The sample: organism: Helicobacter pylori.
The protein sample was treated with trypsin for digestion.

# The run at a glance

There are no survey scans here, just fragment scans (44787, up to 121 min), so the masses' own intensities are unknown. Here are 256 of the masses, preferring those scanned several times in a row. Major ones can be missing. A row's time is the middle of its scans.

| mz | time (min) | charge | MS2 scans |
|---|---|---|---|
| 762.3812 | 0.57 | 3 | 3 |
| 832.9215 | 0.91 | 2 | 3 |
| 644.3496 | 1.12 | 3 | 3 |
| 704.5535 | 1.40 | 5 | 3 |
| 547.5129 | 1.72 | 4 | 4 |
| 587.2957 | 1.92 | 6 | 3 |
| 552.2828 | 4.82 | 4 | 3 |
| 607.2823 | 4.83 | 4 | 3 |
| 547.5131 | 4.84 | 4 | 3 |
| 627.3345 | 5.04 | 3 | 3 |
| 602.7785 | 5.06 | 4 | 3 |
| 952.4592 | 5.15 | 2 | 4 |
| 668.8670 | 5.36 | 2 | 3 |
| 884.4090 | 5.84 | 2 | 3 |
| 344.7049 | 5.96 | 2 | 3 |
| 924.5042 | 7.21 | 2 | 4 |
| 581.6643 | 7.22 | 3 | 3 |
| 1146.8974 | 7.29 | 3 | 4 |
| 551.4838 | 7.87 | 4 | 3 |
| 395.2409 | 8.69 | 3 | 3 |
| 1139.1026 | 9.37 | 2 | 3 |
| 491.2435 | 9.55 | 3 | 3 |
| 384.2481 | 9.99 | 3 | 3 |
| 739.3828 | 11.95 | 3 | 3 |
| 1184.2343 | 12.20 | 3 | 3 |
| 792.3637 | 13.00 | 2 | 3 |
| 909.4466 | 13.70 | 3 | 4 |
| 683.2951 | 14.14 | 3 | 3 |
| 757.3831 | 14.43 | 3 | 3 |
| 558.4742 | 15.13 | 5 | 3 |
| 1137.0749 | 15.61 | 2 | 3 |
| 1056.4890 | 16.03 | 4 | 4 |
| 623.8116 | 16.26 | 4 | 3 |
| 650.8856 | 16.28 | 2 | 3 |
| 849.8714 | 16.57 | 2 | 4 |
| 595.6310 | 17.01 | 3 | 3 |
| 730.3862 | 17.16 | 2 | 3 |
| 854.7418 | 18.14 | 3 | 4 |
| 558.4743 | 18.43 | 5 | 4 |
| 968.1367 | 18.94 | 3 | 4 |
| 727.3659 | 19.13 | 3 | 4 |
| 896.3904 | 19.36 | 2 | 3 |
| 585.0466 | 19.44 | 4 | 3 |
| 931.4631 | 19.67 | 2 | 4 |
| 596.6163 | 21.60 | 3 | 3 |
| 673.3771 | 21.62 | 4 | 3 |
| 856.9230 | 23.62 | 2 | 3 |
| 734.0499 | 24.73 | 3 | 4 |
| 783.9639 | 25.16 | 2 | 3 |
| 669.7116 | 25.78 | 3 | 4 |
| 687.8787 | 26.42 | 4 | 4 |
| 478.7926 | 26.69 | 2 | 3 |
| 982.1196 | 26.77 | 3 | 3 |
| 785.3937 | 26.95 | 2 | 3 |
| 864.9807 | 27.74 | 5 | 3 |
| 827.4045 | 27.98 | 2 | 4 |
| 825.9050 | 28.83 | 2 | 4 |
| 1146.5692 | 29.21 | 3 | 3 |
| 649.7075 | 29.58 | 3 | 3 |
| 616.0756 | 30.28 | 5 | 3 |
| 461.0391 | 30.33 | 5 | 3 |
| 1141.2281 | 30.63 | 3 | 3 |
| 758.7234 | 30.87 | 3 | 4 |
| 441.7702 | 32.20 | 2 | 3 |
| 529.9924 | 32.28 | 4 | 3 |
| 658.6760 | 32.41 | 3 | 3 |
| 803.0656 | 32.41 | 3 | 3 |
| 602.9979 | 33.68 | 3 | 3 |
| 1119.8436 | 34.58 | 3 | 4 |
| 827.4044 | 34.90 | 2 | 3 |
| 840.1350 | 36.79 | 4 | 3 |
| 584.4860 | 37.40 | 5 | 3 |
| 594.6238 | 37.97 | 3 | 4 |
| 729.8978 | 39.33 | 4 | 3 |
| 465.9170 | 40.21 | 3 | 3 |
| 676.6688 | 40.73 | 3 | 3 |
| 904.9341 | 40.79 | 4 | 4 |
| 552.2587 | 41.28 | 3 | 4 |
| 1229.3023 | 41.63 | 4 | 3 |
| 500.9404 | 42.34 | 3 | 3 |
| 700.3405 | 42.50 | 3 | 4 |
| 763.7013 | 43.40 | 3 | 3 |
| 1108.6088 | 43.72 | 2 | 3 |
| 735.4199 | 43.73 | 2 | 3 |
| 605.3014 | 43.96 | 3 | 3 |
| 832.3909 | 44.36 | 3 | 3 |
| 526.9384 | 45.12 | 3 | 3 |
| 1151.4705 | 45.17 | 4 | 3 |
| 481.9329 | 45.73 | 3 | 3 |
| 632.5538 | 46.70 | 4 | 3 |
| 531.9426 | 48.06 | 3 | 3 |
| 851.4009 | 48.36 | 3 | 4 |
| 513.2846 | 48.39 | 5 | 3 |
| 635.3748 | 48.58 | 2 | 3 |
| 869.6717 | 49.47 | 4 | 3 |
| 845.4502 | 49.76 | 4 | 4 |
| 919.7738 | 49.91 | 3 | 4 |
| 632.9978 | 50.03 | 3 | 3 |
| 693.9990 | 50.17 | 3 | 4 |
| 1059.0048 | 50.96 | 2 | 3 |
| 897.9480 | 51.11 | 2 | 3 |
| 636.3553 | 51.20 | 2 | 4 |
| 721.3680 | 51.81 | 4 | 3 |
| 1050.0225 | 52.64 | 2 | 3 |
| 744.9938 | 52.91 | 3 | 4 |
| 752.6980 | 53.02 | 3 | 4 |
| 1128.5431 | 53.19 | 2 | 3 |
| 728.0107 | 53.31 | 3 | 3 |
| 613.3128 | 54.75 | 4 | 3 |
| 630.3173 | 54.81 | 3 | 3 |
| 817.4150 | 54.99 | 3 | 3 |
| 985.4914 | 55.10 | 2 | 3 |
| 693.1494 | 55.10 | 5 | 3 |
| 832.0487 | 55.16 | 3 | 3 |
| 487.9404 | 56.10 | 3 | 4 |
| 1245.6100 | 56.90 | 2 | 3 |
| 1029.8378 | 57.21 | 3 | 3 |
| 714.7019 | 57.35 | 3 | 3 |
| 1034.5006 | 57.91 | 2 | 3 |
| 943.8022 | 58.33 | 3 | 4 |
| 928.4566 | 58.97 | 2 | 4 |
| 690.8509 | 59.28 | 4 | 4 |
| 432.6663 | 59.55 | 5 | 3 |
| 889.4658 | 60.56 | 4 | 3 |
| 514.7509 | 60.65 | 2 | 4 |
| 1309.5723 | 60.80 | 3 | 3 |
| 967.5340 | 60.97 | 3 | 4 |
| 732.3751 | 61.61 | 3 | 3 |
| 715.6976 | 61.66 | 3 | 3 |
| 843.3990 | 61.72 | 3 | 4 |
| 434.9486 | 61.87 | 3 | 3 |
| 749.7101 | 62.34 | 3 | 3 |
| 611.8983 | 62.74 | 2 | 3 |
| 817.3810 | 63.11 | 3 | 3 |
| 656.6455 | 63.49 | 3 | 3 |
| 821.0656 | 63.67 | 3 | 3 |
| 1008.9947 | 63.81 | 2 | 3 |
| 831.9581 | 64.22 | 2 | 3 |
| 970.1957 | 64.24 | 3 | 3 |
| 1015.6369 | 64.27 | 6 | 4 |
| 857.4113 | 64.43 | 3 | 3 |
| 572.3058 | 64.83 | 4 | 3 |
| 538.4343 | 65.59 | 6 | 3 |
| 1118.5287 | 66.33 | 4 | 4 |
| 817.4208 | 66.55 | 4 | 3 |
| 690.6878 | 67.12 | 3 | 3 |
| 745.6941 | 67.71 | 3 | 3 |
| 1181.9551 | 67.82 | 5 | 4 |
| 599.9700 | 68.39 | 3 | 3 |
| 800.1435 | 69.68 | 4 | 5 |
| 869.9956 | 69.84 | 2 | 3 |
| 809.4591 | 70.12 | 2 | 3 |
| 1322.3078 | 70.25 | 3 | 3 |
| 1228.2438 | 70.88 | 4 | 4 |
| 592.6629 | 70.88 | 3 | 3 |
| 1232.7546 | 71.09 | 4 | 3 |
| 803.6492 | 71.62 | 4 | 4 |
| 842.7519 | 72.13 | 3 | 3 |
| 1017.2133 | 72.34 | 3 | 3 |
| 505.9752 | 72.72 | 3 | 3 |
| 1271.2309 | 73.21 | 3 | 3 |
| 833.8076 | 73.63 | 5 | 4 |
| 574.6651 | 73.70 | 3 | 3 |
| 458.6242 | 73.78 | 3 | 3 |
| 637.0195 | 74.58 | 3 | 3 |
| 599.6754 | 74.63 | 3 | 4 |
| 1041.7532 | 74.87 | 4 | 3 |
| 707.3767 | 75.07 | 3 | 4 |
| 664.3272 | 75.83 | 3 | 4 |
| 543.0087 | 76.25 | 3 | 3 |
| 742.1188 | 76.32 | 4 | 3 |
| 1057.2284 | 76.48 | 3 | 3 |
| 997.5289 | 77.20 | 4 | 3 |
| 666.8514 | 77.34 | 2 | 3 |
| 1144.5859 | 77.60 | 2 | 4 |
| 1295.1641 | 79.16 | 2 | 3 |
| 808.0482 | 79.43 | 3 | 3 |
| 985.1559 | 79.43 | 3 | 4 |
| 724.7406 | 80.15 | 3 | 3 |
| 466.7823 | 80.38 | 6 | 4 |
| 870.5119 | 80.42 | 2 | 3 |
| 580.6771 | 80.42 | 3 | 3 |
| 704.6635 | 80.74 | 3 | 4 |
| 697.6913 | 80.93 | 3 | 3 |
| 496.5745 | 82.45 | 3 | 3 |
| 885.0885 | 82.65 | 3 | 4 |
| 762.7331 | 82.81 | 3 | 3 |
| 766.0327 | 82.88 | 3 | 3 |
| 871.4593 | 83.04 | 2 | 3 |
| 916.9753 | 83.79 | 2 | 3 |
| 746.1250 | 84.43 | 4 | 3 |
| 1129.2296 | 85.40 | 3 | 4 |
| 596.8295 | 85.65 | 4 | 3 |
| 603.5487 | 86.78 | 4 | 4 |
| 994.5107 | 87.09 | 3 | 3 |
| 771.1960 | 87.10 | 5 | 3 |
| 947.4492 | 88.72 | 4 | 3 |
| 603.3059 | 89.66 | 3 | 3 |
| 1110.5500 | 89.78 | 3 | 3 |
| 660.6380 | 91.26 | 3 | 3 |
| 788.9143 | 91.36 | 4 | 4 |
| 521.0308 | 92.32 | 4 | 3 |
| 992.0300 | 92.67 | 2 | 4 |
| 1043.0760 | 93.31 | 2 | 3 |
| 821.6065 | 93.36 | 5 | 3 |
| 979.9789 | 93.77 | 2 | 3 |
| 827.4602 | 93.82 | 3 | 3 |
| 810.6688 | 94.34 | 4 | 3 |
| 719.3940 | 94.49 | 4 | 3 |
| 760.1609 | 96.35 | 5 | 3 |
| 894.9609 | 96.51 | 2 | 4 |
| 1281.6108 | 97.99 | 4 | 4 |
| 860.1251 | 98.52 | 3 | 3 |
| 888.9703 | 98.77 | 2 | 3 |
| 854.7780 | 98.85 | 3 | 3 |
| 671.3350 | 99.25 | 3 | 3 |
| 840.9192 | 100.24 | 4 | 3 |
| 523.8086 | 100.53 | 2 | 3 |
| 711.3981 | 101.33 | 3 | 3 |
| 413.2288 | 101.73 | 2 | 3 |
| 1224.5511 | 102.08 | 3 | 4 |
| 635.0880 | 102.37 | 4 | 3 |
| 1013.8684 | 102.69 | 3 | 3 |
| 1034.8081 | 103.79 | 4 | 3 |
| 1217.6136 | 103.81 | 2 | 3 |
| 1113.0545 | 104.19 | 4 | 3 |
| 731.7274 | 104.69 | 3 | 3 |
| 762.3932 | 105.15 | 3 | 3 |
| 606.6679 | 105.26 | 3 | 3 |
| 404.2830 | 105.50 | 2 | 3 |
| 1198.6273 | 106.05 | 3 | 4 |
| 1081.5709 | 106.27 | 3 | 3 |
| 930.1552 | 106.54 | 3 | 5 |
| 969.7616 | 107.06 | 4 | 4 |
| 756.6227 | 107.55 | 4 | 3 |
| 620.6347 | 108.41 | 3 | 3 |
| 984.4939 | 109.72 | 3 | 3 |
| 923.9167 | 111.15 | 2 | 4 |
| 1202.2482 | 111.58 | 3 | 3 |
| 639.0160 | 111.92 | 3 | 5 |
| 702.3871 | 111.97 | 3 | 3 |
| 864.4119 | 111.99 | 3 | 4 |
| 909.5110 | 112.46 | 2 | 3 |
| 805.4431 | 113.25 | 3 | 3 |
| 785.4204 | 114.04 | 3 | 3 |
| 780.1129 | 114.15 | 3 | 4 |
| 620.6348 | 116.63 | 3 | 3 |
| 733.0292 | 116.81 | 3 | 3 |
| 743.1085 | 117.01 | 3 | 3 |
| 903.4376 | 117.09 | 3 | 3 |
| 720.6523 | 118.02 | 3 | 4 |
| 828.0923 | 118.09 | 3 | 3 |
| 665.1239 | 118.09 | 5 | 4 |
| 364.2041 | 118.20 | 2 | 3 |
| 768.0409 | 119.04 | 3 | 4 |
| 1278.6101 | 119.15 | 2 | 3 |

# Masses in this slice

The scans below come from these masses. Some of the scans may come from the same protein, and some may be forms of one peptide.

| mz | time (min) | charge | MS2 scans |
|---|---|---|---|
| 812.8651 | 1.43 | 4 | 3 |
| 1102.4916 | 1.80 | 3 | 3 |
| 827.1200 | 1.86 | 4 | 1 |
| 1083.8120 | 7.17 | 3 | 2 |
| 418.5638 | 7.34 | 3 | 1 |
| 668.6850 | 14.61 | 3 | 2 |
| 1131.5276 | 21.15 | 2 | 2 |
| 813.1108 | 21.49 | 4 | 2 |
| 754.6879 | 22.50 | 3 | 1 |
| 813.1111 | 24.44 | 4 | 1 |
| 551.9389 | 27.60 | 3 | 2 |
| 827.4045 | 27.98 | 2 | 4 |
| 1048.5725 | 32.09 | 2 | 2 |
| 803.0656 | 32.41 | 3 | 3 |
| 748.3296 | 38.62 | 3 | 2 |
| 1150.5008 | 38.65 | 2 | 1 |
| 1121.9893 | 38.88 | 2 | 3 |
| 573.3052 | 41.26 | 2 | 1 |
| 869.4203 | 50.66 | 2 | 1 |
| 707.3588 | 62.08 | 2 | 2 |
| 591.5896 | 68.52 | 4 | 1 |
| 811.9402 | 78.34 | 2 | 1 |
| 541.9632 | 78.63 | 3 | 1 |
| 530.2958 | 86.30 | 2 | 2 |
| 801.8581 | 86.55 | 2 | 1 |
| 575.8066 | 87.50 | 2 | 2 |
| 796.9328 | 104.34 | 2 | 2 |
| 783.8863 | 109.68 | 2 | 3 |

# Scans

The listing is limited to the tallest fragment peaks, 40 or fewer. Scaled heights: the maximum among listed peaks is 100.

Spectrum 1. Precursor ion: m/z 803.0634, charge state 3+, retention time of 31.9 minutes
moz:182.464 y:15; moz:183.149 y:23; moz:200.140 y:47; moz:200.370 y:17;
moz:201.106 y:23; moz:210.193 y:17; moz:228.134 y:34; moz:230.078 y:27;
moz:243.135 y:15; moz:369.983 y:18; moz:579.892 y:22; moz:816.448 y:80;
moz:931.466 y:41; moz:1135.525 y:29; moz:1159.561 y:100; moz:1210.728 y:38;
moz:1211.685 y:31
Peaks accounted for:
| m/z | ion |
|---|---|
| 200.140 | a2 |
| 228.134 | b2 |
| 230.078 | int DN |
| 243.135 | int LE |
| 931.466 | y8 |
| 1135.525 | b10 |
| 1159.561 | y10 |
Sequence: NLEVIAEHDNIPMAIINEEDK (60%)

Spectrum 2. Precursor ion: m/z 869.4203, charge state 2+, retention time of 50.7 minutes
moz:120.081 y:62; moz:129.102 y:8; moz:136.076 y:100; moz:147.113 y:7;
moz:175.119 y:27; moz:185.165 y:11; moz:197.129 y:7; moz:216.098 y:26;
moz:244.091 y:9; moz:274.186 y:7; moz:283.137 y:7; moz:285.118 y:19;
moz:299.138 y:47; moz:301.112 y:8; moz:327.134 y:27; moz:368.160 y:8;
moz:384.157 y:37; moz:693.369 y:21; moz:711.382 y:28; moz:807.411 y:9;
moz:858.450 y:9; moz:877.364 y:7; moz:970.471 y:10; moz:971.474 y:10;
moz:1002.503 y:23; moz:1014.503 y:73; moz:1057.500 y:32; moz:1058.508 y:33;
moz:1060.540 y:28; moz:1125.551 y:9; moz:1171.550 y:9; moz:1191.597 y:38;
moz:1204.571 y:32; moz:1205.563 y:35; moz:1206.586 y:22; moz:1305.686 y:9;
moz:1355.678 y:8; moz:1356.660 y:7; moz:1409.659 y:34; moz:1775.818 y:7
Peaks accounted for:
| m/z | ion |
|---|---|
| 120.081 | imm(F) |
| 136.076 | imm(Y) |
| 175.119 | y1 |
| 216.098 | b2 |
| 285.118 | b3-H2O |
| 711.382 | y5 |
| 858.450 | y6 |
| 1060.540 | y8 |
| 1191.597 | y9 |
Sequence: SQSMIMTTFPLYYR (90%)

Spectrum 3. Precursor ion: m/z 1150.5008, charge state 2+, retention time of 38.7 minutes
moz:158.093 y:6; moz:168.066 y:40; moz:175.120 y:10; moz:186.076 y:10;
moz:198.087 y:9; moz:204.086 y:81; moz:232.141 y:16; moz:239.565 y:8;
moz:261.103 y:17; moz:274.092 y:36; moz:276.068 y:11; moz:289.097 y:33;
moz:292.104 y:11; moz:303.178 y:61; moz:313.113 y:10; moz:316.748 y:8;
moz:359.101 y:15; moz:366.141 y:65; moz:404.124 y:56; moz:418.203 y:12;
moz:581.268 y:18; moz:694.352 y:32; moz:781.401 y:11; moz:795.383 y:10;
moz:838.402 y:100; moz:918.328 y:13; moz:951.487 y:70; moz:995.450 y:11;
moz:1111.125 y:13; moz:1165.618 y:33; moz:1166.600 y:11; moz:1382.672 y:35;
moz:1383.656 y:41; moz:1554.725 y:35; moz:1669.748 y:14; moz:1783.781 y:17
Peaks accounted for:
| m/z | ion |
|---|---|
| 158.093 | y1-NH3 |
| 175.120 | y1 |
| 232.141 | y2 |
| 261.103 | a2 |
| 289.097 | b2 |
| 303.178 | y3 |
| 404.124 | b3 |
| 418.203 | y4 |
| 581.268 | y5 |
| 694.352 | y6 |
| 838.402 | y8 |
| 918.328 | b8 |
| 951.487 | y9 |
| 1165.618 | y11 |
| 1382.672 | y13 |
| 1554.725 | y15 |
| 1669.748 | y16 |
| 1783.781 | y17 |
Sequence: [Carbamidomethyl]-AC[Carbamidomethyl]DLNDGDGC[Carbamidomethyl]TILGSLYDAGR (85%)

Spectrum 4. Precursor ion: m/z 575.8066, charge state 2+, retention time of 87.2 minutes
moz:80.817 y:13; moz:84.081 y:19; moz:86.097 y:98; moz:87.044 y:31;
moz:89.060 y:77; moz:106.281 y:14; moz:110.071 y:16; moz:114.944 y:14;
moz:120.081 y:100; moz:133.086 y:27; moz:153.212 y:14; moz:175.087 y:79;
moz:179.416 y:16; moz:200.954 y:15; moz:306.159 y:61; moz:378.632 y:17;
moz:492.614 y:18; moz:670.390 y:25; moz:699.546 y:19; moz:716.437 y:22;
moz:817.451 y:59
Peaks accounted for:
| m/z | ion |
|---|---|
| 86.097 | imm(L/I) |
| 120.081 | imm(F) |
| 306.159 | a2 |
| 670.390 | y6 |
| 817.451 | y7 |
Sequence: FWFDLAVPR (90%)

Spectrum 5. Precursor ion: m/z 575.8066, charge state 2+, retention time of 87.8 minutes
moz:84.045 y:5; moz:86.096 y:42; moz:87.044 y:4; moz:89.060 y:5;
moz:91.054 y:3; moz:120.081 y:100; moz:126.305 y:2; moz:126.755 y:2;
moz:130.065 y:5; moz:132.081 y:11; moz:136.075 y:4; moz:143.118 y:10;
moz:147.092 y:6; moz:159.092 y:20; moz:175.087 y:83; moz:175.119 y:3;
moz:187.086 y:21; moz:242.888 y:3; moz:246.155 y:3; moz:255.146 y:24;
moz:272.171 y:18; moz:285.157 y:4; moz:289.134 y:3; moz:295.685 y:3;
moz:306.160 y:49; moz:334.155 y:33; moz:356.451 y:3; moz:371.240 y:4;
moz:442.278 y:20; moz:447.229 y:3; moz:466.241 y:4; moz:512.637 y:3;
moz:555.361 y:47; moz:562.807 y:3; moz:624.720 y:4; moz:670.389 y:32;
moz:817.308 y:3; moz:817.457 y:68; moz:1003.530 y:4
Peaks accounted for:
| m/z | ion |
|---|---|
| 86.096 | imm(L/I) |
| 120.081 | imm(F) |
| 159.092 | imm(W) |
| 175.119 | y1 |
| 255.146 | y2-NH3 |
| 272.171 | y2 |
| 306.160 | a2 |
| 334.155 | b2 |
| 371.240 | y3 |
| 442.278 | y4 |
| 555.361 | y5 |
| 670.389 | y6 |
| 817.457 | y7 |
| 1003.530 | y8 |
Sequence: FWFDLAVPR (99%)

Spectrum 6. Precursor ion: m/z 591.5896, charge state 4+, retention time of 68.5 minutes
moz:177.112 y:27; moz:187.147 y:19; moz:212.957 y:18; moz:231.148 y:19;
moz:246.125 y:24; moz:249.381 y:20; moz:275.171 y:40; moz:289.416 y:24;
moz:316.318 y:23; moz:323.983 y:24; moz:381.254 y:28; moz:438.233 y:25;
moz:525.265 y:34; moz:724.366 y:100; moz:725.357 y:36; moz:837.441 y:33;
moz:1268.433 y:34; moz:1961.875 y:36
Peaks accounted for:
| m/z | ion |
|---|---|
| 275.171 | y3 |
| 438.233 | y4 |
| 525.265 | y5 |
| 724.366 | y7 |
| 837.441 | y8 |
Sequence: KKFPILGVC[Carbamidomethyl]LGLQALAQSYGAK selected as M+1 (60%)

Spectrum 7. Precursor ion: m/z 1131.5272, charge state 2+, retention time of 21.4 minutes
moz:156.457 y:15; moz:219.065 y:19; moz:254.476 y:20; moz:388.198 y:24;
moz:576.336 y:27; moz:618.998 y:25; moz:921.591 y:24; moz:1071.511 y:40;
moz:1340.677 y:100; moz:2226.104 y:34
Peaks accounted for:
| m/z | ion |
|---|---|
| 1071.511 | y9 |
| 1340.677 | y12 |
Sequence: ENSGC[Carbamidomethyl]FNLGVLYYQGQGVEK (60%)

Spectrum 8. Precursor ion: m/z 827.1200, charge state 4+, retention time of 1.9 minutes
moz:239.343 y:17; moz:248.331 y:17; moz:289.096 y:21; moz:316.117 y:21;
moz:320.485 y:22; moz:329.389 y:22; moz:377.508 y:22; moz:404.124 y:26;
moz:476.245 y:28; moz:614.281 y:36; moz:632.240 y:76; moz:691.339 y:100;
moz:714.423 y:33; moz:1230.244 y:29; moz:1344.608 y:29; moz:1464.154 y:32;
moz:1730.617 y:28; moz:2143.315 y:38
Peaks accounted for:
| m/z | ion |
|---|---|
| 289.096 | b2 |
| 404.124 | b3 |
| 476.245 | y4 |
| 632.240 | b5 |
| 691.339 | y6 |
Sequence: [Carbamidomethyl]-AC[Carbamidomethyl]DLDYSNGC[Carbamidomethyl]HLLGNLYYSGQGVSQNTNK (40%)

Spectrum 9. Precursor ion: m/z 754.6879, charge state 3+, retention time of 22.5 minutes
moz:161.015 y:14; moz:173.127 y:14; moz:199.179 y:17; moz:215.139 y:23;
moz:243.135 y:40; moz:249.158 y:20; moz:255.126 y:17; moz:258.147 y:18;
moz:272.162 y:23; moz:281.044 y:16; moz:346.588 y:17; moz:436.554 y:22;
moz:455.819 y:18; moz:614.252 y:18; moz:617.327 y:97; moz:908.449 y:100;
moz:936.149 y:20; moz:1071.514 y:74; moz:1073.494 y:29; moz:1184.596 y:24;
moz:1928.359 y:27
Peaks accounted for:
| m/z | ion |
|---|---|
| 258.147 | y2-H2O |
| 617.327 | y6 |
| 908.449 | y8 |
| 1071.514 | y9 |
| 1184.596 | y10 |
Sequence: ENSGC[Carbamidomethyl]FNLGVLYYQGQGVEK (60%)

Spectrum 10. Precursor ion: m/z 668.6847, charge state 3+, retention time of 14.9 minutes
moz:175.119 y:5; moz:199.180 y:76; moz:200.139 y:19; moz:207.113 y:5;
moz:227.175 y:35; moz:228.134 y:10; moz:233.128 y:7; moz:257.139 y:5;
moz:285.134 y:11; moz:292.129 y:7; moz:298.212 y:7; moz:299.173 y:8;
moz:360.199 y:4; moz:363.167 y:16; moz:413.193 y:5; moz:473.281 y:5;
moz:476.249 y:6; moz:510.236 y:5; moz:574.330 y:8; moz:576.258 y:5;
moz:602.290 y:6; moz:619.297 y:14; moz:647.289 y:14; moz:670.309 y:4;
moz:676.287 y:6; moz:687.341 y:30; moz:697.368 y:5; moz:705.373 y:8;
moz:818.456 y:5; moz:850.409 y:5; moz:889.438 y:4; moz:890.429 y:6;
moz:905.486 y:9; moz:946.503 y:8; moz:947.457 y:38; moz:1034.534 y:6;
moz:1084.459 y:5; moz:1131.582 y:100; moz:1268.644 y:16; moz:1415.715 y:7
Peaks accounted for:
| m/z | ion |
|---|---|
| 175.119 | y1 |
| 199.180 | a2 |
| 227.175 | b2 |
| 257.139 | int FH-CO |
| 285.134 | int FH |
| 292.129 | int YQ |
| 298.212 | b3 |
| 360.199 | y3 |
| 363.167 | int AYQ |
| 413.193 | int QFH |
| 473.281 | y4 |
| 510.236 | int AYQF |
| 574.330 | y5 |
| 576.258 | int YQFH |
| 705.373 | y6 |
| 818.456 | y7 |
| 889.438 | y15(2+) |
| 905.486 | y8 |
| 1034.534 | y9 |
| 1131.582 | y10 |
| 1268.644 | y11 |
| 1415.715 | y12 |
Sequence: ILAYQFHPESIMTLQGR (99%)
Probable second peptide in the scan: NIAFSSINVIPYPNSQNK [z=3] - b2 228.134, b3 299.173, y4 476.249, y6 687.341, y7 850.409, b9 946.503, y8 947.457

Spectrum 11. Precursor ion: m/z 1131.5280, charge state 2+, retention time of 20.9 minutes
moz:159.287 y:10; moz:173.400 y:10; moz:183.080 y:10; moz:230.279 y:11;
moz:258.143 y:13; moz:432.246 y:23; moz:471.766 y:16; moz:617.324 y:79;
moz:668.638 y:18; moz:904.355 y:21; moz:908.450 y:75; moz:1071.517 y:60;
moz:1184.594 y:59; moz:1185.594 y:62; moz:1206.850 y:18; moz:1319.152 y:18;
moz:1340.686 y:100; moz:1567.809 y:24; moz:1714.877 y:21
Peaks accounted for:
| m/z | ion |
|---|---|
| 258.143 | y2-H2O |
| 432.246 | y4 |
| 617.324 | y6 |
| 904.355 | b8-H2O |
| 908.450 | y8 |
| 1071.517 | y9 |
| 1184.594 | y10 |
| 1185.594 | y10 isotope |
| 1340.686 | y12 |
| 1567.809 | y14 |
| 1714.877 | y15 |
Sequence: ENSGC[Carbamidomethyl]FNLGVLYYQGQGVEK (90%)

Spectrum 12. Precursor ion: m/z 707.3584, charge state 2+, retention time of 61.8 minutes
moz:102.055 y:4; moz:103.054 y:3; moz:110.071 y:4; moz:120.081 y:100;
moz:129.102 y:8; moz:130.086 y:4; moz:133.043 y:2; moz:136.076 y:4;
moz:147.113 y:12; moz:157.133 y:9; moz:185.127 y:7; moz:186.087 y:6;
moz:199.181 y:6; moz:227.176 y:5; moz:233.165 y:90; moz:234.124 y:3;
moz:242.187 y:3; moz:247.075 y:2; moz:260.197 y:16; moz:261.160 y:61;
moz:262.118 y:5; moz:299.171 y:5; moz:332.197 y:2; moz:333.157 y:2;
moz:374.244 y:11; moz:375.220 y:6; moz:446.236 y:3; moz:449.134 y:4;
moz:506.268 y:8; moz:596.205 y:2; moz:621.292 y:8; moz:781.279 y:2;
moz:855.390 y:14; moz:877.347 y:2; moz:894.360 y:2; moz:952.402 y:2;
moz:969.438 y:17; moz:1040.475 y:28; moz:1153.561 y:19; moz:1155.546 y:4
Peaks accounted for:
| m/z | ion |
|---|---|
| 120.081 | imm(F) |
| 129.102 | y1-H2O |
| 130.086 | y1-NH3 |
| 147.113 | y1 |
| 157.133 | int LA-CO |
| 185.127 | int LA |
| 186.087 | int AN |
| 199.181 | int LL-CO |
| 227.176 | int LL |
| 233.165 | a2 |
| 234.124 | int NF-CO |
| 242.187 | y2-H2O |
| 247.075 | int DM |
| 260.197 | y2 |
| 261.160 | b2 |
| 262.118 | int NF |
| 299.171 | int LAN |
| 333.157 | int ANF |
| 374.244 | b3 |
| 375.220 | y3 |
| 449.134 | int SDMD |
| 506.268 | y4 |
| 621.292 | y5 |
| 855.390 | y7 |
| 952.402 | y8-NH3 |
| 969.438 | y8 |
| 1040.475 | y9 |
| 1153.561 | y10 |
Sequence: FLLANFSDMDLK (99%)

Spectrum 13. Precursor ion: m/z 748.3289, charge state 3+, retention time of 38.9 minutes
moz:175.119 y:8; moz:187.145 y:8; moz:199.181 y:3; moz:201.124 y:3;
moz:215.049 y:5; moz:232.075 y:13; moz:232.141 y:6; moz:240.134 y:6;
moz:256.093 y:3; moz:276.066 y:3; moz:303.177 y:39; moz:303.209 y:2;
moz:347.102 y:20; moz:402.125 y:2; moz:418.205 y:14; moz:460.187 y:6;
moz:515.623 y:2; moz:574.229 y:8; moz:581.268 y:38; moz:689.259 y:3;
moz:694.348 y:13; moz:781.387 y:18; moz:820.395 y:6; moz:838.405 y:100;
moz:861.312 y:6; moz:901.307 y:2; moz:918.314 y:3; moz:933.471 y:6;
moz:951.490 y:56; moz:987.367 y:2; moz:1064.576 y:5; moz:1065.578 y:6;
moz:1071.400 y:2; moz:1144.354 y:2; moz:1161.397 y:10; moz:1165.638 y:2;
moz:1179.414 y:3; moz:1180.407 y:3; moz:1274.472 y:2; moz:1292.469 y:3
Against scan 3, the neutral mass is about 57.02 Da lighter. The peaks in common include that scan's y1, y2, y3, y4, y5, y6, y8 and y9. Moved by the same mass: scan 3's b2 to 232.075, b3 to 347.102, b8 to 861.312.
Peaks accounted for:
| m/z | ion |
|---|---|
| 175.119 | y1 |
| 201.124 | int SL |
| 232.075 | b2 |
| 232.141 | y2 |
| 276.066 | int C[Carbamidomethyl]D |
| 303.177 | y3 |
| 347.102 | b3 |
| 402.125 | int NDGD |
| 418.205 | y4 |
| 460.187 | b4 |
| 574.229 | b5 |
| 581.268 | y5 |
| 689.259 | b6 |
| 694.348 | y6 |
| 781.387 | y7 |
| 820.395 | y8-H2O |
| 838.405 | y8 |
| 861.312 | b8 |
| 901.307 | b9-NH3 |
| 933.471 | y9-H2O |
| 951.490 | y9 |
| 1064.576 | y10 |
| 1065.578 | y10 isotope |
| 1161.397 | b11-H2O |
| 1179.414 | b11 |
| 1274.472 | b12-H2O |
Sequence: AC[Carbamidomethyl]DLNDGDGC[Carbamidomethyl]TILGSLYDAGR (99%)

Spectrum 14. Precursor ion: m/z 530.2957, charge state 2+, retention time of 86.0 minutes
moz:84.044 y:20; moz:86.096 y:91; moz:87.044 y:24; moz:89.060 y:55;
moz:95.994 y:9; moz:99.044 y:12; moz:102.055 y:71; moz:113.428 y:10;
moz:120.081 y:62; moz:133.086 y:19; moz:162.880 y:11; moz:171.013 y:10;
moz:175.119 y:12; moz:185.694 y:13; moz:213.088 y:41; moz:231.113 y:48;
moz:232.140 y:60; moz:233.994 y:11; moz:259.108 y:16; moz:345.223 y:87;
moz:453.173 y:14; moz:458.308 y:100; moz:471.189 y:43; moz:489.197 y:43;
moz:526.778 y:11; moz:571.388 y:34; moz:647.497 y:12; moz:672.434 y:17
Peaks accounted for:
| m/z | ion |
|---|---|
| 84.044 | a1 |
| 86.096 | imm(L/I) |
| 102.055 | imm(E) |
| 120.081 | imm(F) |
| 175.119 | y1 |
| 231.113 | a2 |
| 232.140 | y2 |
| 259.108 | b2 |
| 345.223 | y3 |
| 458.308 | y4 |
| 471.189 | b4-H2O |
| 489.197 | b4 |
| 571.388 | y5 |
| 672.434 | y6 |
Sequence: [Gln->pyro-Glu]-QFETLILGR (99%)

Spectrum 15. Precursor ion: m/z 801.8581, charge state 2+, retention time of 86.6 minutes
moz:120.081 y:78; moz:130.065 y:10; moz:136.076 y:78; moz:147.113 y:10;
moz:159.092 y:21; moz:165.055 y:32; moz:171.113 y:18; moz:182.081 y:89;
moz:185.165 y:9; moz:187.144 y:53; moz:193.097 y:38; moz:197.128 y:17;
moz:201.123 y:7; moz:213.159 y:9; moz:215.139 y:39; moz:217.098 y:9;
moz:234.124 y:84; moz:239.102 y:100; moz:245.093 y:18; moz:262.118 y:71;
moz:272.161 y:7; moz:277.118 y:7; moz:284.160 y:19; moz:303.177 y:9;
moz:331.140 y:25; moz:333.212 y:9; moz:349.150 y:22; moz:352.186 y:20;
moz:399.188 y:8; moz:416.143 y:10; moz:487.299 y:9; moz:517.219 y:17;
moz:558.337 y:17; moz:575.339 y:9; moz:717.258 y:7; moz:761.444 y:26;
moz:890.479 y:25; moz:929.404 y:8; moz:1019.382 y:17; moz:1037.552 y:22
Peaks accounted for:
| m/z | ion |
|---|---|
| 120.081 | imm(F) |
| 136.076 | imm(Y) |
| 159.092 | imm(W) |
| 171.113 | int LG |
| 182.081 | y1 |
| 187.144 | int LT-CO |
| 197.128 | int LT-H2O |
| 201.123 | int SL |
| 215.139 | int LT |
| 234.124 | a2 |
| 239.102 | y2 |
| 245.093 | b2-NH3 |
| 262.118 | b2 |
| 272.161 | int TLG |
| 331.140 | b3-H2O |
| 349.150 | b3 |
| 352.186 | y3 |
| 416.143 | int NDAD |
| 517.219 | b4-H2O |
| 1019.382 | b9-H2O |
Sequence: NFSWNDADSLTLGY (90%)

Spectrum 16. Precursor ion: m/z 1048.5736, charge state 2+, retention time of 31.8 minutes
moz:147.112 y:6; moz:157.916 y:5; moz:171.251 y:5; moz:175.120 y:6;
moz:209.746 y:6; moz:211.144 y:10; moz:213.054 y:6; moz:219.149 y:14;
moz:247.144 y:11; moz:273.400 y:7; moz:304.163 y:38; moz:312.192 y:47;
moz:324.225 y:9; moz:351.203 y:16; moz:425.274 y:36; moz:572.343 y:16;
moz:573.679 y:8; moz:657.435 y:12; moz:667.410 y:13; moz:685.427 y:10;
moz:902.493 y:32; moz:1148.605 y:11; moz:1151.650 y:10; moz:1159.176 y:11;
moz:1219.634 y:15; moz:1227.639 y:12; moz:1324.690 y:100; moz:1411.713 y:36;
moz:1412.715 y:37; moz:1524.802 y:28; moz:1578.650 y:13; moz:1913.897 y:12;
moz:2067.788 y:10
Peaks accounted for:
| m/z | ion |
|---|---|
| 147.112 | y1 |
| 211.144 | int PL |
| 312.192 | b3 |
| 324.225 | int PLL |
| 425.274 | b4 |
| 572.343 | b5 |
| 657.435 | a6 |
| 667.410 | b6-H2O |
| 685.427 | b6 |
| 902.493 | y9 |
| 1227.639 | y13 |
| 1324.690 | y14 |
| 1411.713 | y15 |
| 1412.715 | y15 isotope |
| 1524.802 | y16 |
Sequence: TPLLFISPGPGNPSSSGNLLK (90%)

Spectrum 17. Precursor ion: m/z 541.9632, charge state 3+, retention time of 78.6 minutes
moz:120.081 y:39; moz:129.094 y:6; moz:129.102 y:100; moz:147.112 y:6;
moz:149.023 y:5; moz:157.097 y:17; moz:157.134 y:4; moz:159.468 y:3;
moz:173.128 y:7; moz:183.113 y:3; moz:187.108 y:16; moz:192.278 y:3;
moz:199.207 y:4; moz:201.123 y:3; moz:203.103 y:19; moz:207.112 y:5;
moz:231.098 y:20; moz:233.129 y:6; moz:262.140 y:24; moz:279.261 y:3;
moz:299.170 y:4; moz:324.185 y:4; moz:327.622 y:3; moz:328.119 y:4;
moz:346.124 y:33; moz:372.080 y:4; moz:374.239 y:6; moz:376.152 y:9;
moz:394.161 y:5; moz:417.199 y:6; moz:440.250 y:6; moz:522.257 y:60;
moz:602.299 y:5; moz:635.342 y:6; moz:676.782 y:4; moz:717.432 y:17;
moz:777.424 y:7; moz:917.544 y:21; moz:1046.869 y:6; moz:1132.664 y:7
Peaks accounted for:
| m/z | ion |
|---|---|
| 120.081 | imm(F) |
| 129.102 | y1-H2O |
| 147.112 | y1 |
| 173.128 | a2 |
| 183.113 | b2-H2O |
| 201.123 | b2 |
| 262.140 | y2 |
| 299.170 | int LGGA |
| 376.152 | int PYD |
| 522.257 | y4 |
| 635.342 | y5 |
| 777.424 | y7 |
Sequence: LSFSLGGAIAAIPYDK selected as M+1 (85%)

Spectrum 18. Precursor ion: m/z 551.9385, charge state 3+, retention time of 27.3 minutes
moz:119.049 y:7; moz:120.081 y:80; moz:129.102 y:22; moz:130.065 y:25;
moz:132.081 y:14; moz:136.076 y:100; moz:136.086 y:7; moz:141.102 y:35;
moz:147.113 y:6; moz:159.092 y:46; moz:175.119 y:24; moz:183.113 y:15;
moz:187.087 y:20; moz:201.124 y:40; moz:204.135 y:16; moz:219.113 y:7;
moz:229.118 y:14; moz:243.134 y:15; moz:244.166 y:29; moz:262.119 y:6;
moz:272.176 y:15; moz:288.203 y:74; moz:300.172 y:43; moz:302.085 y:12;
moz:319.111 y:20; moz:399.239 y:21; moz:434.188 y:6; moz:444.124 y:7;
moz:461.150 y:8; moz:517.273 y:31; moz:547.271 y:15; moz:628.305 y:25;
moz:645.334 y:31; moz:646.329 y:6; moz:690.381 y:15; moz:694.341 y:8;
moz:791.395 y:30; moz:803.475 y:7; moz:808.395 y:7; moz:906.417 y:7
Peaks accounted for:
| m/z | ion |
|---|---|
| 120.081 | imm(F) |
| 136.076 | imm(Y) |
| 159.092 | imm(W) |
| 175.119 | y1 |
| 201.124 | int DL-CO |
| 219.113 | int AF |
| 229.118 | int DL |
| 262.119 | int FN |
| 272.176 | a2 |
| 288.203 | y2 |
| 300.172 | b2 |
| 399.239 | b3 |
| 517.273 | y4 |
| 628.305 | y5-NH3 |
| 645.334 | y5 |
| 808.395 | y6 |
Sequence: LWVAFNDYQNDLR (99%)

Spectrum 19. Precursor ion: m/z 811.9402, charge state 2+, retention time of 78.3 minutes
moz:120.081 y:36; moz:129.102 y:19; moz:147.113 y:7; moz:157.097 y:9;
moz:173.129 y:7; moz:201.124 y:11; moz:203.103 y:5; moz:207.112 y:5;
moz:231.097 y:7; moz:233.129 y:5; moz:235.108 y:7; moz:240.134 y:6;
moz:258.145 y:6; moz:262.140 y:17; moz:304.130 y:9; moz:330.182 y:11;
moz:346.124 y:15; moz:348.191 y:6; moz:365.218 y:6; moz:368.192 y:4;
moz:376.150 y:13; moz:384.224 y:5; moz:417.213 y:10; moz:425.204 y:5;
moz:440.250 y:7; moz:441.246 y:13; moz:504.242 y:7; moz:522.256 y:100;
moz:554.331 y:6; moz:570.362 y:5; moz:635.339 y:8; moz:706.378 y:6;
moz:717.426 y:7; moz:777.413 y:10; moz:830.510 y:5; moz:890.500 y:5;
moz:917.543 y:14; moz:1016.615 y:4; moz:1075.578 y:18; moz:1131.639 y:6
Peaks accounted for:
| m/z | ion |
|---|---|
| 120.081 | imm(F) |
| 129.102 | y1-H2O |
| 147.113 | y1 |
| 173.129 | a2 |
| 201.124 | b2 |
| 207.112 | int SF-CO |
| 235.108 | int SF |
| 240.134 | int SLG-H2O |
| 258.145 | int SLG |
| 262.140 | y2 |
| 330.182 | b3-H2O |
| 348.191 | b3 |
| 376.150 | int PYD |
| 417.213 | b4-H2O |
| 425.204 | y3 |
| 504.242 | y4-H2O |
| 522.256 | y4 |
| 635.339 | y5 |
| 706.378 | y6 |
| 777.413 | y7 |
| 890.500 | y8 |
| 1075.578 | y11 |
Sequence: LSFSLGGAIAAIPYDK (99%)

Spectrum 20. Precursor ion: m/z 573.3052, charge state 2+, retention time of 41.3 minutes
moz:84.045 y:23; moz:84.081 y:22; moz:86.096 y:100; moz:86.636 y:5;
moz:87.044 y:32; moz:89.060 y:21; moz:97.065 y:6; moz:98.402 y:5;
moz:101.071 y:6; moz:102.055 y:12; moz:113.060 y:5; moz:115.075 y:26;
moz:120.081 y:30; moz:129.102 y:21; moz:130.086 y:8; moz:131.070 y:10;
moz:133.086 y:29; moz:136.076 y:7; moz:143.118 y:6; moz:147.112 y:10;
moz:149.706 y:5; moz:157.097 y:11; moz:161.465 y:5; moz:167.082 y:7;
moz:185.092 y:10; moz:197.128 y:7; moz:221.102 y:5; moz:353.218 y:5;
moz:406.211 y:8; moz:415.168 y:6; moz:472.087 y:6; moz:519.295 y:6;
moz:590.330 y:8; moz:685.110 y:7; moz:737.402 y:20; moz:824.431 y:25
Peaks accounted for:
| m/z | ion |
|---|---|
| 84.045 | a1 |
| 84.081 | imm(K-NH3) |
| 86.096 | imm(L/I) |
| 101.071 | imm(Q) |
| 120.081 | imm(F) |
| 129.102 | y1-H2O |
| 130.086 | y1-NH3 |
| 147.112 | y1 |
| 157.097 | int PS-CO |
| 167.082 | int PS-H2O |
| 185.092 | int PS |
| 197.128 | a2 |
| 406.211 | y3 |
| 519.295 | y4 |
| 590.330 | y5 |
| 737.402 | y6 |
| 824.431 | y7 |
Sequence: [Gln->pyro-Glu]-QIPSFAIC[Carbamidomethyl]VK (99%)

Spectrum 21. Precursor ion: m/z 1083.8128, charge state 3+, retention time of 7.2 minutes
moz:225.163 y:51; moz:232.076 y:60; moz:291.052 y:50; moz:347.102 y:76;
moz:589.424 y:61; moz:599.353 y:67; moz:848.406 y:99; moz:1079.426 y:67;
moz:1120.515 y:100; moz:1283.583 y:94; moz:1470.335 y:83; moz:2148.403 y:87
Peaks accounted for:
| m/z | ion |
|---|---|
| 232.076 | b2 |
| 347.102 | b3 |
| 848.406 | y8 |
| 1120.515 | y11 |
| 1283.583 | y12 |
Sequence: AC[Carbamidomethyl]DLDYSNGC[Carbamidomethyl]HLLGNLYYSGQGVSQNTDK (60%)

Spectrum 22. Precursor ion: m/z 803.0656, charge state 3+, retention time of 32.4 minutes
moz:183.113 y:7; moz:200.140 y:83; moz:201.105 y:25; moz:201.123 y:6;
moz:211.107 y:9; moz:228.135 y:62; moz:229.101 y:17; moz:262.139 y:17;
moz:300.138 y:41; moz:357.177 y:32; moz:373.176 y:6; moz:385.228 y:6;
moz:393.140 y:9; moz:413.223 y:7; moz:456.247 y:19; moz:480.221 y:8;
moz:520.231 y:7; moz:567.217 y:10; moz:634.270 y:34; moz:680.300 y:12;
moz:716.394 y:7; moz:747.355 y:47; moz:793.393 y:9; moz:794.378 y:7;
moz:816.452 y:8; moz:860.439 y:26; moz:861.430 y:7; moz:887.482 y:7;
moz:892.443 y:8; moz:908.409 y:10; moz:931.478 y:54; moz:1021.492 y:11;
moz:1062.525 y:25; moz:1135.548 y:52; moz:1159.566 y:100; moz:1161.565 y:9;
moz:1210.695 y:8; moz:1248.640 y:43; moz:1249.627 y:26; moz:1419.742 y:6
Peaks accounted for:
| m/z | ion |
|---|---|
| 200.140 | a2 |
| 201.105 | int PM-CO |
| 211.107 | b2-NH3 |
| 228.135 | b2 |
| 229.101 | int PM |
| 262.139 | y2 |
| 300.138 | int PMA |
| 357.177 | b3 |
| 373.176 | y3-H2O |
| 413.223 | int IPMA |
| 456.247 | b4 |
| 480.221 | int HDNI |
| 520.231 | y4 |
| 634.270 | y5 |
| 747.355 | y6 |
| 860.439 | y7 |
| 931.478 | y8 |
| 1021.492 | b9 |
| 1062.525 | y9 |
| 1135.548 | b10 |
| 1159.566 | y10 |
| 1248.640 | b11 |
Sequence: NLEVIAEHDNIPMAIINEEDK (99%)

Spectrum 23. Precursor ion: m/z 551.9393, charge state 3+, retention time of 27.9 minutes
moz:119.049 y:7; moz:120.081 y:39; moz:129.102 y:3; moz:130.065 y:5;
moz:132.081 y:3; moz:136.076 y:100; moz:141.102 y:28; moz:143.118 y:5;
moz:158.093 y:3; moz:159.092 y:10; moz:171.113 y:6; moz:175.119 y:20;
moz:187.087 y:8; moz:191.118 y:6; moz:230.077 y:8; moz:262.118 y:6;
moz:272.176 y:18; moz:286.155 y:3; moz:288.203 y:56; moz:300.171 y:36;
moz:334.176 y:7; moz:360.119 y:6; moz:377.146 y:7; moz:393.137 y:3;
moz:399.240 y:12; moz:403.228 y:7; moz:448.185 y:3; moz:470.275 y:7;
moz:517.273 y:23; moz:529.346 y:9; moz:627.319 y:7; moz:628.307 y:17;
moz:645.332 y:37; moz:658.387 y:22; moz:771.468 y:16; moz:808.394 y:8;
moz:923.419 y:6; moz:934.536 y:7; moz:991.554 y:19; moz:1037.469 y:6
Same precursor as scan 18. The peaks in common include scan 18's b2, b3, y1, y2, y4, y5 and y6.
Peaks accounted for:
| m/z | ion |
|---|---|
| 120.081 | imm(F) |
| 136.076 | imm(Y) |
| 143.118 | int VA-CO |
| 158.093 | y1-NH3 |
| 159.092 | imm(W) |
| 171.113 | int VA |
| 175.119 | y1 |
| 230.077 | int ND |
| 262.118 | int FN |
| 272.176 | a2 |
| 286.155 | int WV |
| 288.203 | y2 |
| 300.171 | b2 |
| 377.146 | int FND |
| 399.240 | b3 |
| 403.228 | y3 |
| 448.185 | int AFND |
| 470.275 | b4 |
| 517.273 | y4 |
| 627.319 | y5-H2O |
| 628.307 | y5-NH3 |
| 645.332 | y5 |
| 808.394 | y6 |
| 923.419 | y7 |
| 1037.469 | y8 |
Sequence: LWVAFNDYQNDLR (99%)

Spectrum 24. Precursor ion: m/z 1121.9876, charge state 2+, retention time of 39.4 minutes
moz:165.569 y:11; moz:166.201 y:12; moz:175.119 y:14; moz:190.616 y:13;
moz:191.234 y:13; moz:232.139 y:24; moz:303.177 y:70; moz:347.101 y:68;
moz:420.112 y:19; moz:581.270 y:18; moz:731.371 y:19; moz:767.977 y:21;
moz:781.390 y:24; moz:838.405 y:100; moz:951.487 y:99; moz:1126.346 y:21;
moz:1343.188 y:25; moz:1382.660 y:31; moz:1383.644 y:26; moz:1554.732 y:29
The same neutral mass as scan 13, in a different charge state. Recurring here: scan 13's b3, y1, y2, y3, y5, y7, y8 and y9.
Peaks accounted for:
| m/z | ion |
|---|---|
| 175.119 | y1 |
| 232.139 | y2 |
| 303.177 | y3 |
| 347.101 | b3 |
| 581.270 | y5 |
| 781.390 | y7 |
| 838.405 | y8 |
| 951.487 | y9 |
| 1382.660 | y13 |
| 1554.732 | y15 |
Sequence: AC[Carbamidomethyl]DLNDGDGC[Carbamidomethyl]TILGSLYDAGR (99%)

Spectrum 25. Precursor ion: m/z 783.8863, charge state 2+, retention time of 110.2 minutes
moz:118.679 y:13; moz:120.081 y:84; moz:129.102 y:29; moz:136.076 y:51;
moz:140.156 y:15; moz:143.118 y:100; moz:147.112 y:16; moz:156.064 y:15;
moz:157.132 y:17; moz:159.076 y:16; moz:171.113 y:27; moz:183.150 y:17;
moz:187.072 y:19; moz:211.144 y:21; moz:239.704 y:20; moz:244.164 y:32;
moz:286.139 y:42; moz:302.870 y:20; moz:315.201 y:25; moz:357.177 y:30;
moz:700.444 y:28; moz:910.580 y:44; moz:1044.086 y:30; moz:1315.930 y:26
Peaks accounted for:
| m/z | ion |
|---|---|
| 120.081 | imm(F) |
| 129.102 | y1-H2O |
| 136.076 | imm(Y) |
| 143.118 | a2 |
| 147.112 | y1 |
| 159.076 | int DA-CO |
| 171.113 | b2 |
| 187.072 | int DA |
| 244.164 | y2 |
| 286.139 | b3 |
| 315.201 | y3 |
| 357.177 | b4 |
Sequence: GLDAQFFYYFAPK (99%)

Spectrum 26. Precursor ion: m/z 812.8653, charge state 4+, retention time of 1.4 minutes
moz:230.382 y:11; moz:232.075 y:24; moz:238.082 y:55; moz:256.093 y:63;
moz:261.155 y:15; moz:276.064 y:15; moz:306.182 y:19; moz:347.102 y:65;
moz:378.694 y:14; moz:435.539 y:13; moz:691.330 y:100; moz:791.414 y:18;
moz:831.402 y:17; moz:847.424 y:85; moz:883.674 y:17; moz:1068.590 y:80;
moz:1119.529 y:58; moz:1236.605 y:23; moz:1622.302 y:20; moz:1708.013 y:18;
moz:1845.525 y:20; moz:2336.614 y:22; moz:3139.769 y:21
Peaks accounted for:
| m/z | ion |
|---|---|
| 232.075 | b2 |
| 261.155 | y2 |
| 276.064 | int C[Carbamidomethyl]D |
| 347.102 | b3 |
| 691.330 | y6 |
| 847.424 | y8 |
| 1119.529 | y11 |
Sequence: AC[Carbamidomethyl]DLDYSNGC[Carbamidomethyl]HLLGNLYYSGQGVSQNTNK (60%)

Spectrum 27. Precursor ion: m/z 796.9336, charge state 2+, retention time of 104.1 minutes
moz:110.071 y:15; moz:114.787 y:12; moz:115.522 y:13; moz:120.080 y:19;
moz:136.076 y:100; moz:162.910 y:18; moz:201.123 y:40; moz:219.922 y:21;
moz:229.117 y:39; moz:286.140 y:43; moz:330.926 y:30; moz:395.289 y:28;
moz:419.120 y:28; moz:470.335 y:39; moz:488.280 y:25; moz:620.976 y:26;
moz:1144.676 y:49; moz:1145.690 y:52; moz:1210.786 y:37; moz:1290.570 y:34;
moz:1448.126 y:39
Peaks accounted for:
| m/z | ion |
|---|---|
| 136.076 | imm(Y) |
| 201.123 | a2 |
| 229.117 | b2 |
| 286.140 | b3 |
| 470.335 | y4 |
| 1144.676 | y10 |
Sequence: DLGYPYSVIDPLLK (90%)

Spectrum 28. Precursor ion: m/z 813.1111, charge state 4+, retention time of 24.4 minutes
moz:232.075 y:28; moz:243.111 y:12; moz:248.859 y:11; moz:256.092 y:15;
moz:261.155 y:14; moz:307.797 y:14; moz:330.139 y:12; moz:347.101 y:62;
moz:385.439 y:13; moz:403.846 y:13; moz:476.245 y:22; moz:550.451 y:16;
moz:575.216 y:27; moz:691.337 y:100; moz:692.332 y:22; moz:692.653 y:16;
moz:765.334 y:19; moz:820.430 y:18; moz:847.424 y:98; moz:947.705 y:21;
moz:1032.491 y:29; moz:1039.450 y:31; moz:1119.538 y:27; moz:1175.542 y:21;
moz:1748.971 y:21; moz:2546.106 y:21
Peaks accounted for:
| m/z | ion |
|---|---|
| 232.075 | b2 |
| 261.155 | y2 |
| 330.139 | int SQN |
| 347.101 | b3 |
| 476.245 | y4 |
| 575.216 | b5 |
| 691.337 | y6 |
| 847.424 | y8 |
| 1119.538 | y11 |
Sequence: AC[Carbamidomethyl]DLDYSNGC[Carbamidomethyl]HLLGNLYYSGQGVSQNTNK selected as M+1 (90%)

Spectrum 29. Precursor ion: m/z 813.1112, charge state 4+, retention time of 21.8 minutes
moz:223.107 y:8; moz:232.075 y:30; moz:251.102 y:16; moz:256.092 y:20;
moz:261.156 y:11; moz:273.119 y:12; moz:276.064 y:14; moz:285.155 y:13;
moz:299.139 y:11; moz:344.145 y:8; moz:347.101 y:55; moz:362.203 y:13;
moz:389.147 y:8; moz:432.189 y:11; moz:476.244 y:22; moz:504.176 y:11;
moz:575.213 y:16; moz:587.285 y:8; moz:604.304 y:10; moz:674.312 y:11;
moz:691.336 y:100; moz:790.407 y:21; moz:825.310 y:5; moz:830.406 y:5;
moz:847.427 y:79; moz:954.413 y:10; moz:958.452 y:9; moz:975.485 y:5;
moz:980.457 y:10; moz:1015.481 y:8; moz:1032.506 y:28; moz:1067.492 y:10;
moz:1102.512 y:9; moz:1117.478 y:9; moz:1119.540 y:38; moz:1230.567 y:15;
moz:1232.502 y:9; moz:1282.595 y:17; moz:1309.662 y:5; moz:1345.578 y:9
Peaks accounted for:
| m/z | ion |
|---|---|
| 223.107 | int YS-CO |
| 232.075 | b2 |
| 251.102 | int YS |
| 261.156 | y2 |
| 273.119 | int SGQ |
| 276.064 | int C[Carbamidomethyl]D |
| 285.155 | int LGN |
| 344.145 | int DLD |
| 347.101 | b3 |
| 362.203 | y3 |
| 389.147 | int C[Carbamidomethyl]DL |
| 476.244 | y4 |
| 504.176 | int C[Carbamidomethyl]DLD |
| 575.213 | b5 |
| 604.304 | y5 |
| 674.312 | y6-NH3 |
| 691.336 | y6 |
| 790.407 | y7 |
| 825.310 | b7 |
| 830.406 | y8-NH3 |
| 847.427 | y8 |
| 958.452 | y9-NH3 |
| 975.485 | y9 |
| 1015.481 | y10-NH3 |
| 1032.506 | y10 |
| 1102.512 | y11-NH3 |
| 1119.540 | y11 |
| 1282.595 | y12 |
Sequence: AC[Carbamidomethyl]DLDYSNGC[Carbamidomethyl]HLLGNLYYSGQGVSQNTNK selected as M+1 (90%)

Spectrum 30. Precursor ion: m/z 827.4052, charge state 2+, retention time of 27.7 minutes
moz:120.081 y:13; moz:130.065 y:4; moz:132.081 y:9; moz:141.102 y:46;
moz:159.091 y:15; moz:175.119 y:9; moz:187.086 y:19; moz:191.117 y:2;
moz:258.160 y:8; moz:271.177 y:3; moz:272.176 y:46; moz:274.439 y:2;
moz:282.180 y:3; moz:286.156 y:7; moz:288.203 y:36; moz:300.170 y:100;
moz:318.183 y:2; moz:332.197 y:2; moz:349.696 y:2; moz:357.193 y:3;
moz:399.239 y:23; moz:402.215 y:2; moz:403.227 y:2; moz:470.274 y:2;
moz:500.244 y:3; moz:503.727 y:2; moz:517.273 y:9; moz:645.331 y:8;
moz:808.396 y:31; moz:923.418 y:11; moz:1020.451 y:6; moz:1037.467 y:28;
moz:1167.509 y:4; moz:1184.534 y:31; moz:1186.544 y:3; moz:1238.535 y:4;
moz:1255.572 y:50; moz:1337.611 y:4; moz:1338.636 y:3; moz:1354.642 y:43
Same neutral mass as scan 23, at another charge and at about the same time. The peaks in common include that scan's y1, y2, y3, y4, y5, y6, y7 and y8.
Peaks accounted for:
| m/z | ion |
|---|---|
| 120.081 | imm(F) |
| 159.091 | imm(W) |
| 175.119 | y1 |
| 258.160 | int WV-CO |
| 271.177 | y2-NH3 |
| 272.176 | a2 |
| 286.156 | int WV |
| 288.203 | y2 |
| 300.170 | b2 |
| 318.183 | int VAF |
| 357.193 | int WVA |
| 399.239 | b3 |
| 403.227 | y3 |
| 470.274 | b4 |
| 500.244 | y4-NH3 |
| 517.273 | y4 |
| 645.331 | y5 |
| 808.396 | y6 |
| 923.418 | y7 |
| 1037.467 | y8 |
| 1167.509 | y9-NH3 |
| 1184.534 | y9 |
| 1238.535 | y10-NH3 |
| 1255.572 | y10 |
| 1337.611 | y11-NH3 |
| 1354.642 | y11 |
Sequence: LWVAFNDYQNDLR (99%)

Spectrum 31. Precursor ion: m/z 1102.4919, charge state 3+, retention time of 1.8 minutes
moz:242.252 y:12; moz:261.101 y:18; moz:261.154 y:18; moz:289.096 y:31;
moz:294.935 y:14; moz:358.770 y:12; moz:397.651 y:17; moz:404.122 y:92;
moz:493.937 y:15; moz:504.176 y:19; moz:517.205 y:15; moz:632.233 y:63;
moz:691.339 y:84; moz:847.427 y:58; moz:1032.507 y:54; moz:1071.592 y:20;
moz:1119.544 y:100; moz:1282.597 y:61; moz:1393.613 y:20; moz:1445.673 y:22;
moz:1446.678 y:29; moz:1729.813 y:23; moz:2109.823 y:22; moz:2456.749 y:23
Peaks accounted for:
| m/z | ion |
|---|---|
| 261.101 | a2 |
| 261.154 | y2 |
| 289.096 | b2 |
| 404.122 | b3 |
| 504.176 | int C[Carbamidomethyl]DLD |
| 517.205 | b4 |
| 632.233 | b5 |
| 691.339 | y6 |
| 847.427 | y8 |
| 1032.507 | y10 |
| 1119.544 | y11 |
| 1282.597 | y12 |
| 1445.673 | y13 |
| 1446.678 | y13 isotope |
| 1729.813 | y16 |
Sequence: [Carbamidomethyl]-AC[Carbamidomethyl]DLDYSNGC[Carbamidomethyl]HLLGNLYYSGQGVSQNTNK (40%)

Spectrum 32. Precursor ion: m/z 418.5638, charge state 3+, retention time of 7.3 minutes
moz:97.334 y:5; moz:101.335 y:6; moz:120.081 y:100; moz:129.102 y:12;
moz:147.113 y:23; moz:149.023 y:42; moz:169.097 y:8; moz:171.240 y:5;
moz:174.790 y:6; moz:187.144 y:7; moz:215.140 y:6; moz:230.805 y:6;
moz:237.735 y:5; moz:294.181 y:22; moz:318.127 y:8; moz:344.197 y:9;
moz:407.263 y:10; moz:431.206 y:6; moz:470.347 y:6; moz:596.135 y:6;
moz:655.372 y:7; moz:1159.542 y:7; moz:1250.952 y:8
Peaks accounted for:
| m/z | ion |
|---|---|
| 120.081 | imm(F) |
| 129.102 | y1-H2O |
| 147.113 | y1 |
| 169.097 | int PA |
| 187.144 | int TL-CO |
| 215.140 | int TL |
| 294.181 | y2 |
| 318.127 | int SET |
| 407.263 | y3 |
| 431.206 | b4 |
| 655.372 | y5 |
Sequence: LSETPAFTLFK (50%); ISETPAFTLFK (50%)
These differ only by I and L, which have the same mass.

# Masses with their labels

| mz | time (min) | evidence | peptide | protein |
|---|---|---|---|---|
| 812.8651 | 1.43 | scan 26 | AC[Carbamidomethyl]DLDYSNGC[Carbamidomethyl]HLLGNLYYSGQGVSQNTNK (uncertain) | Beta-lactamase (A0AB36S2R5), if the peptide is right |
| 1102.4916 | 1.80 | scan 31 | [Carbamidomethyl]-AC[Carbamidomethyl]DLDYSNGC[Carbamidomethyl]HLLGNLYYSGQGVSQNTNK (only a guess) | Beta-lactamase (A0AB36S2R5), if the peptide is right |
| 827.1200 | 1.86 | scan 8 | [Carbamidomethyl]-AC[Carbamidomethyl]DLDYSNGC[Carbamidomethyl]HLLGNLYYSGQGVSQNTNK (only a guess) | Beta-lactamase (A0AB36S2R5), if the peptide is right |
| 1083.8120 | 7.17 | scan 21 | AC[Carbamidomethyl]DLDYSNGC[Carbamidomethyl]HLLGNLYYSGQGVSQNTDK (uncertain) | Beta-lactamase (A0AB36S2R5) (or a close relative), if the peptide is right |
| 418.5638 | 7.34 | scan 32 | LSETPAFTLFK (I or L uncertain) | ileS |
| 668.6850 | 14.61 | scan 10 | ILAYQFHPESIMTLQGR | Aminodeoxychorismate/anthranilate synthase component II (A0A2A6WNI2) |
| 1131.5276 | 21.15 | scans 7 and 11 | ENSGC[Carbamidomethyl]FNLGVLYYQGQGVEK | Beta-lactamase (A0AB36S2R5) |
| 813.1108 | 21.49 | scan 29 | AC[Carbamidomethyl]DLDYSNGC[Carbamidomethyl]HLLGNLYYSGQGVSQNTNK selected as M+1 | Beta-lactamase (A0AB36S2R5) |
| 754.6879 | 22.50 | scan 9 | ENSGC[Carbamidomethyl]FNLGVLYYQGQGVEK (uncertain) | Beta-lactamase (A0AB36S2R5), if the peptide is right |
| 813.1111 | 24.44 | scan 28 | AC[Carbamidomethyl]DLDYSNGC[Carbamidomethyl]HLLGNLYYSGQGVSQNTNK selected as M+1 | Beta-lactamase (A0AB36S2R5) |
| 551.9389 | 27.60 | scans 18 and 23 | LWVAFNDYQNDLR | ileS |
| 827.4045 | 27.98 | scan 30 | LWVAFNDYQNDLR | ileS |
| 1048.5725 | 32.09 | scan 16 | TPLLFISPGPGNPSSSGNLLK | Aminodeoxychorismate/anthranilate synthase component II (A0A2A6WNI2) |
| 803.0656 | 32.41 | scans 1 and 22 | NLEVIAEHDNIPMAIINEEDK | Aminodeoxychorismate/anthranilate synthase component II (A0A2A6WNI2) |
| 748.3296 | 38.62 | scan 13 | AC[Carbamidomethyl]DLNDGDGC[Carbamidomethyl]TILGSLYDAGR | Beta-lactamase (A0AB36S2R5) |
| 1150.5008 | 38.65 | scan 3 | [Carbamidomethyl]-AC[Carbamidomethyl]DLNDGDGC[Carbamidomethyl]TILGSLYDAGR | Beta-lactamase (A0AB36S2R5) |
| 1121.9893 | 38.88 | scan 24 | AC[Carbamidomethyl]DLNDGDGC[Carbamidomethyl]TILGSLYDAGR | Beta-lactamase (A0AB36S2R5) |
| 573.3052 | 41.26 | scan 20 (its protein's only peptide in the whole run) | [Gln->pyro-Glu]-QIPSFAIC[Carbamidomethyl]VK | Endoribonuclease VapD (A0A086RPJ5) (rests on one peptide) |
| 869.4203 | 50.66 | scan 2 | SQSMIMTTFPLYYR | Outer membrane protein (A0AAD1G3Q6) |
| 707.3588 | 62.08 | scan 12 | FLLANFSDMDLK | ileS |
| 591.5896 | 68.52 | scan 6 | KKFPILGVC[Carbamidomethyl]LGLQALAQSYGAK selected as M+1 (uncertain) | Aminodeoxychorismate/anthranilate synthase component II (A0A2A6WNI2), if the peptide is right |
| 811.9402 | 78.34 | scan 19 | LSFSLGGAIAAIPYDK | a variant or close relative of Outer membrane protein (A0AAD1G3Q6) |
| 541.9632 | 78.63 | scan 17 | LSFSLGGAIAAIPYDK selected as M+1 | a variant or close relative of Outer membrane protein (A0AAD1G3Q6) |
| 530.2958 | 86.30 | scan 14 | [Gln->pyro-Glu]-QFETLILGR | hemA |
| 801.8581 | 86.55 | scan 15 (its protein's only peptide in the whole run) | NFSWNDADSLTLGY | abcA (rests on one peptide) |
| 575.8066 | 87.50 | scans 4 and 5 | FWFDLAVPR | hemA |
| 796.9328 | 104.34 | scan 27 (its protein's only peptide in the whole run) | DLGYPYSVIDPLLK | nadE (rests on one peptide) |
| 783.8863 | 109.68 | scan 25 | GLDAQFFYYFAPK | Outer membrane protein (A0AAD1G3Q6) |

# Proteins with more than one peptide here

- Scans 2, 17, 19 and 25: 3 peptides of Outer membrane protein (HPATCC43504_01106, A0AAD1G3Q6) or of its close relatives.
- Scans 3, 11, 13, 24, 28 and 29: 3 peptides of Beta-lactamase (BB468_06495, A0AB36S2R5). These scans cover residues 60-79, 91-119 and 163-183 of its 290 residues. Scans 7, 8, 9, 21, 26 and 31 may belong here too.
- Scans 4, 5 and 14: 2 peptides of Glutamyl-tRNA reductase (hemA, A0A7K1NYX9). These scans cover residues 219-227 and 287-295 of its 449 residues.
- Scans 10, 16 and 22: 3 peptides of Aminodeoxychorismate/anthranilate synthase component II (B0X64_03995, A0A2A6WNI2). These scans cover residues 49-69 and 143-180 of its 194 residues. Scans 1 and 6 may belong here too.
- Scans 12, 18, 23, 30 and 32: 3 peptides of Isoleucine--tRNA ligase (ileS, P56456). These scans cover residues 635-647, 669-680 and 879-889 of its 920 residues.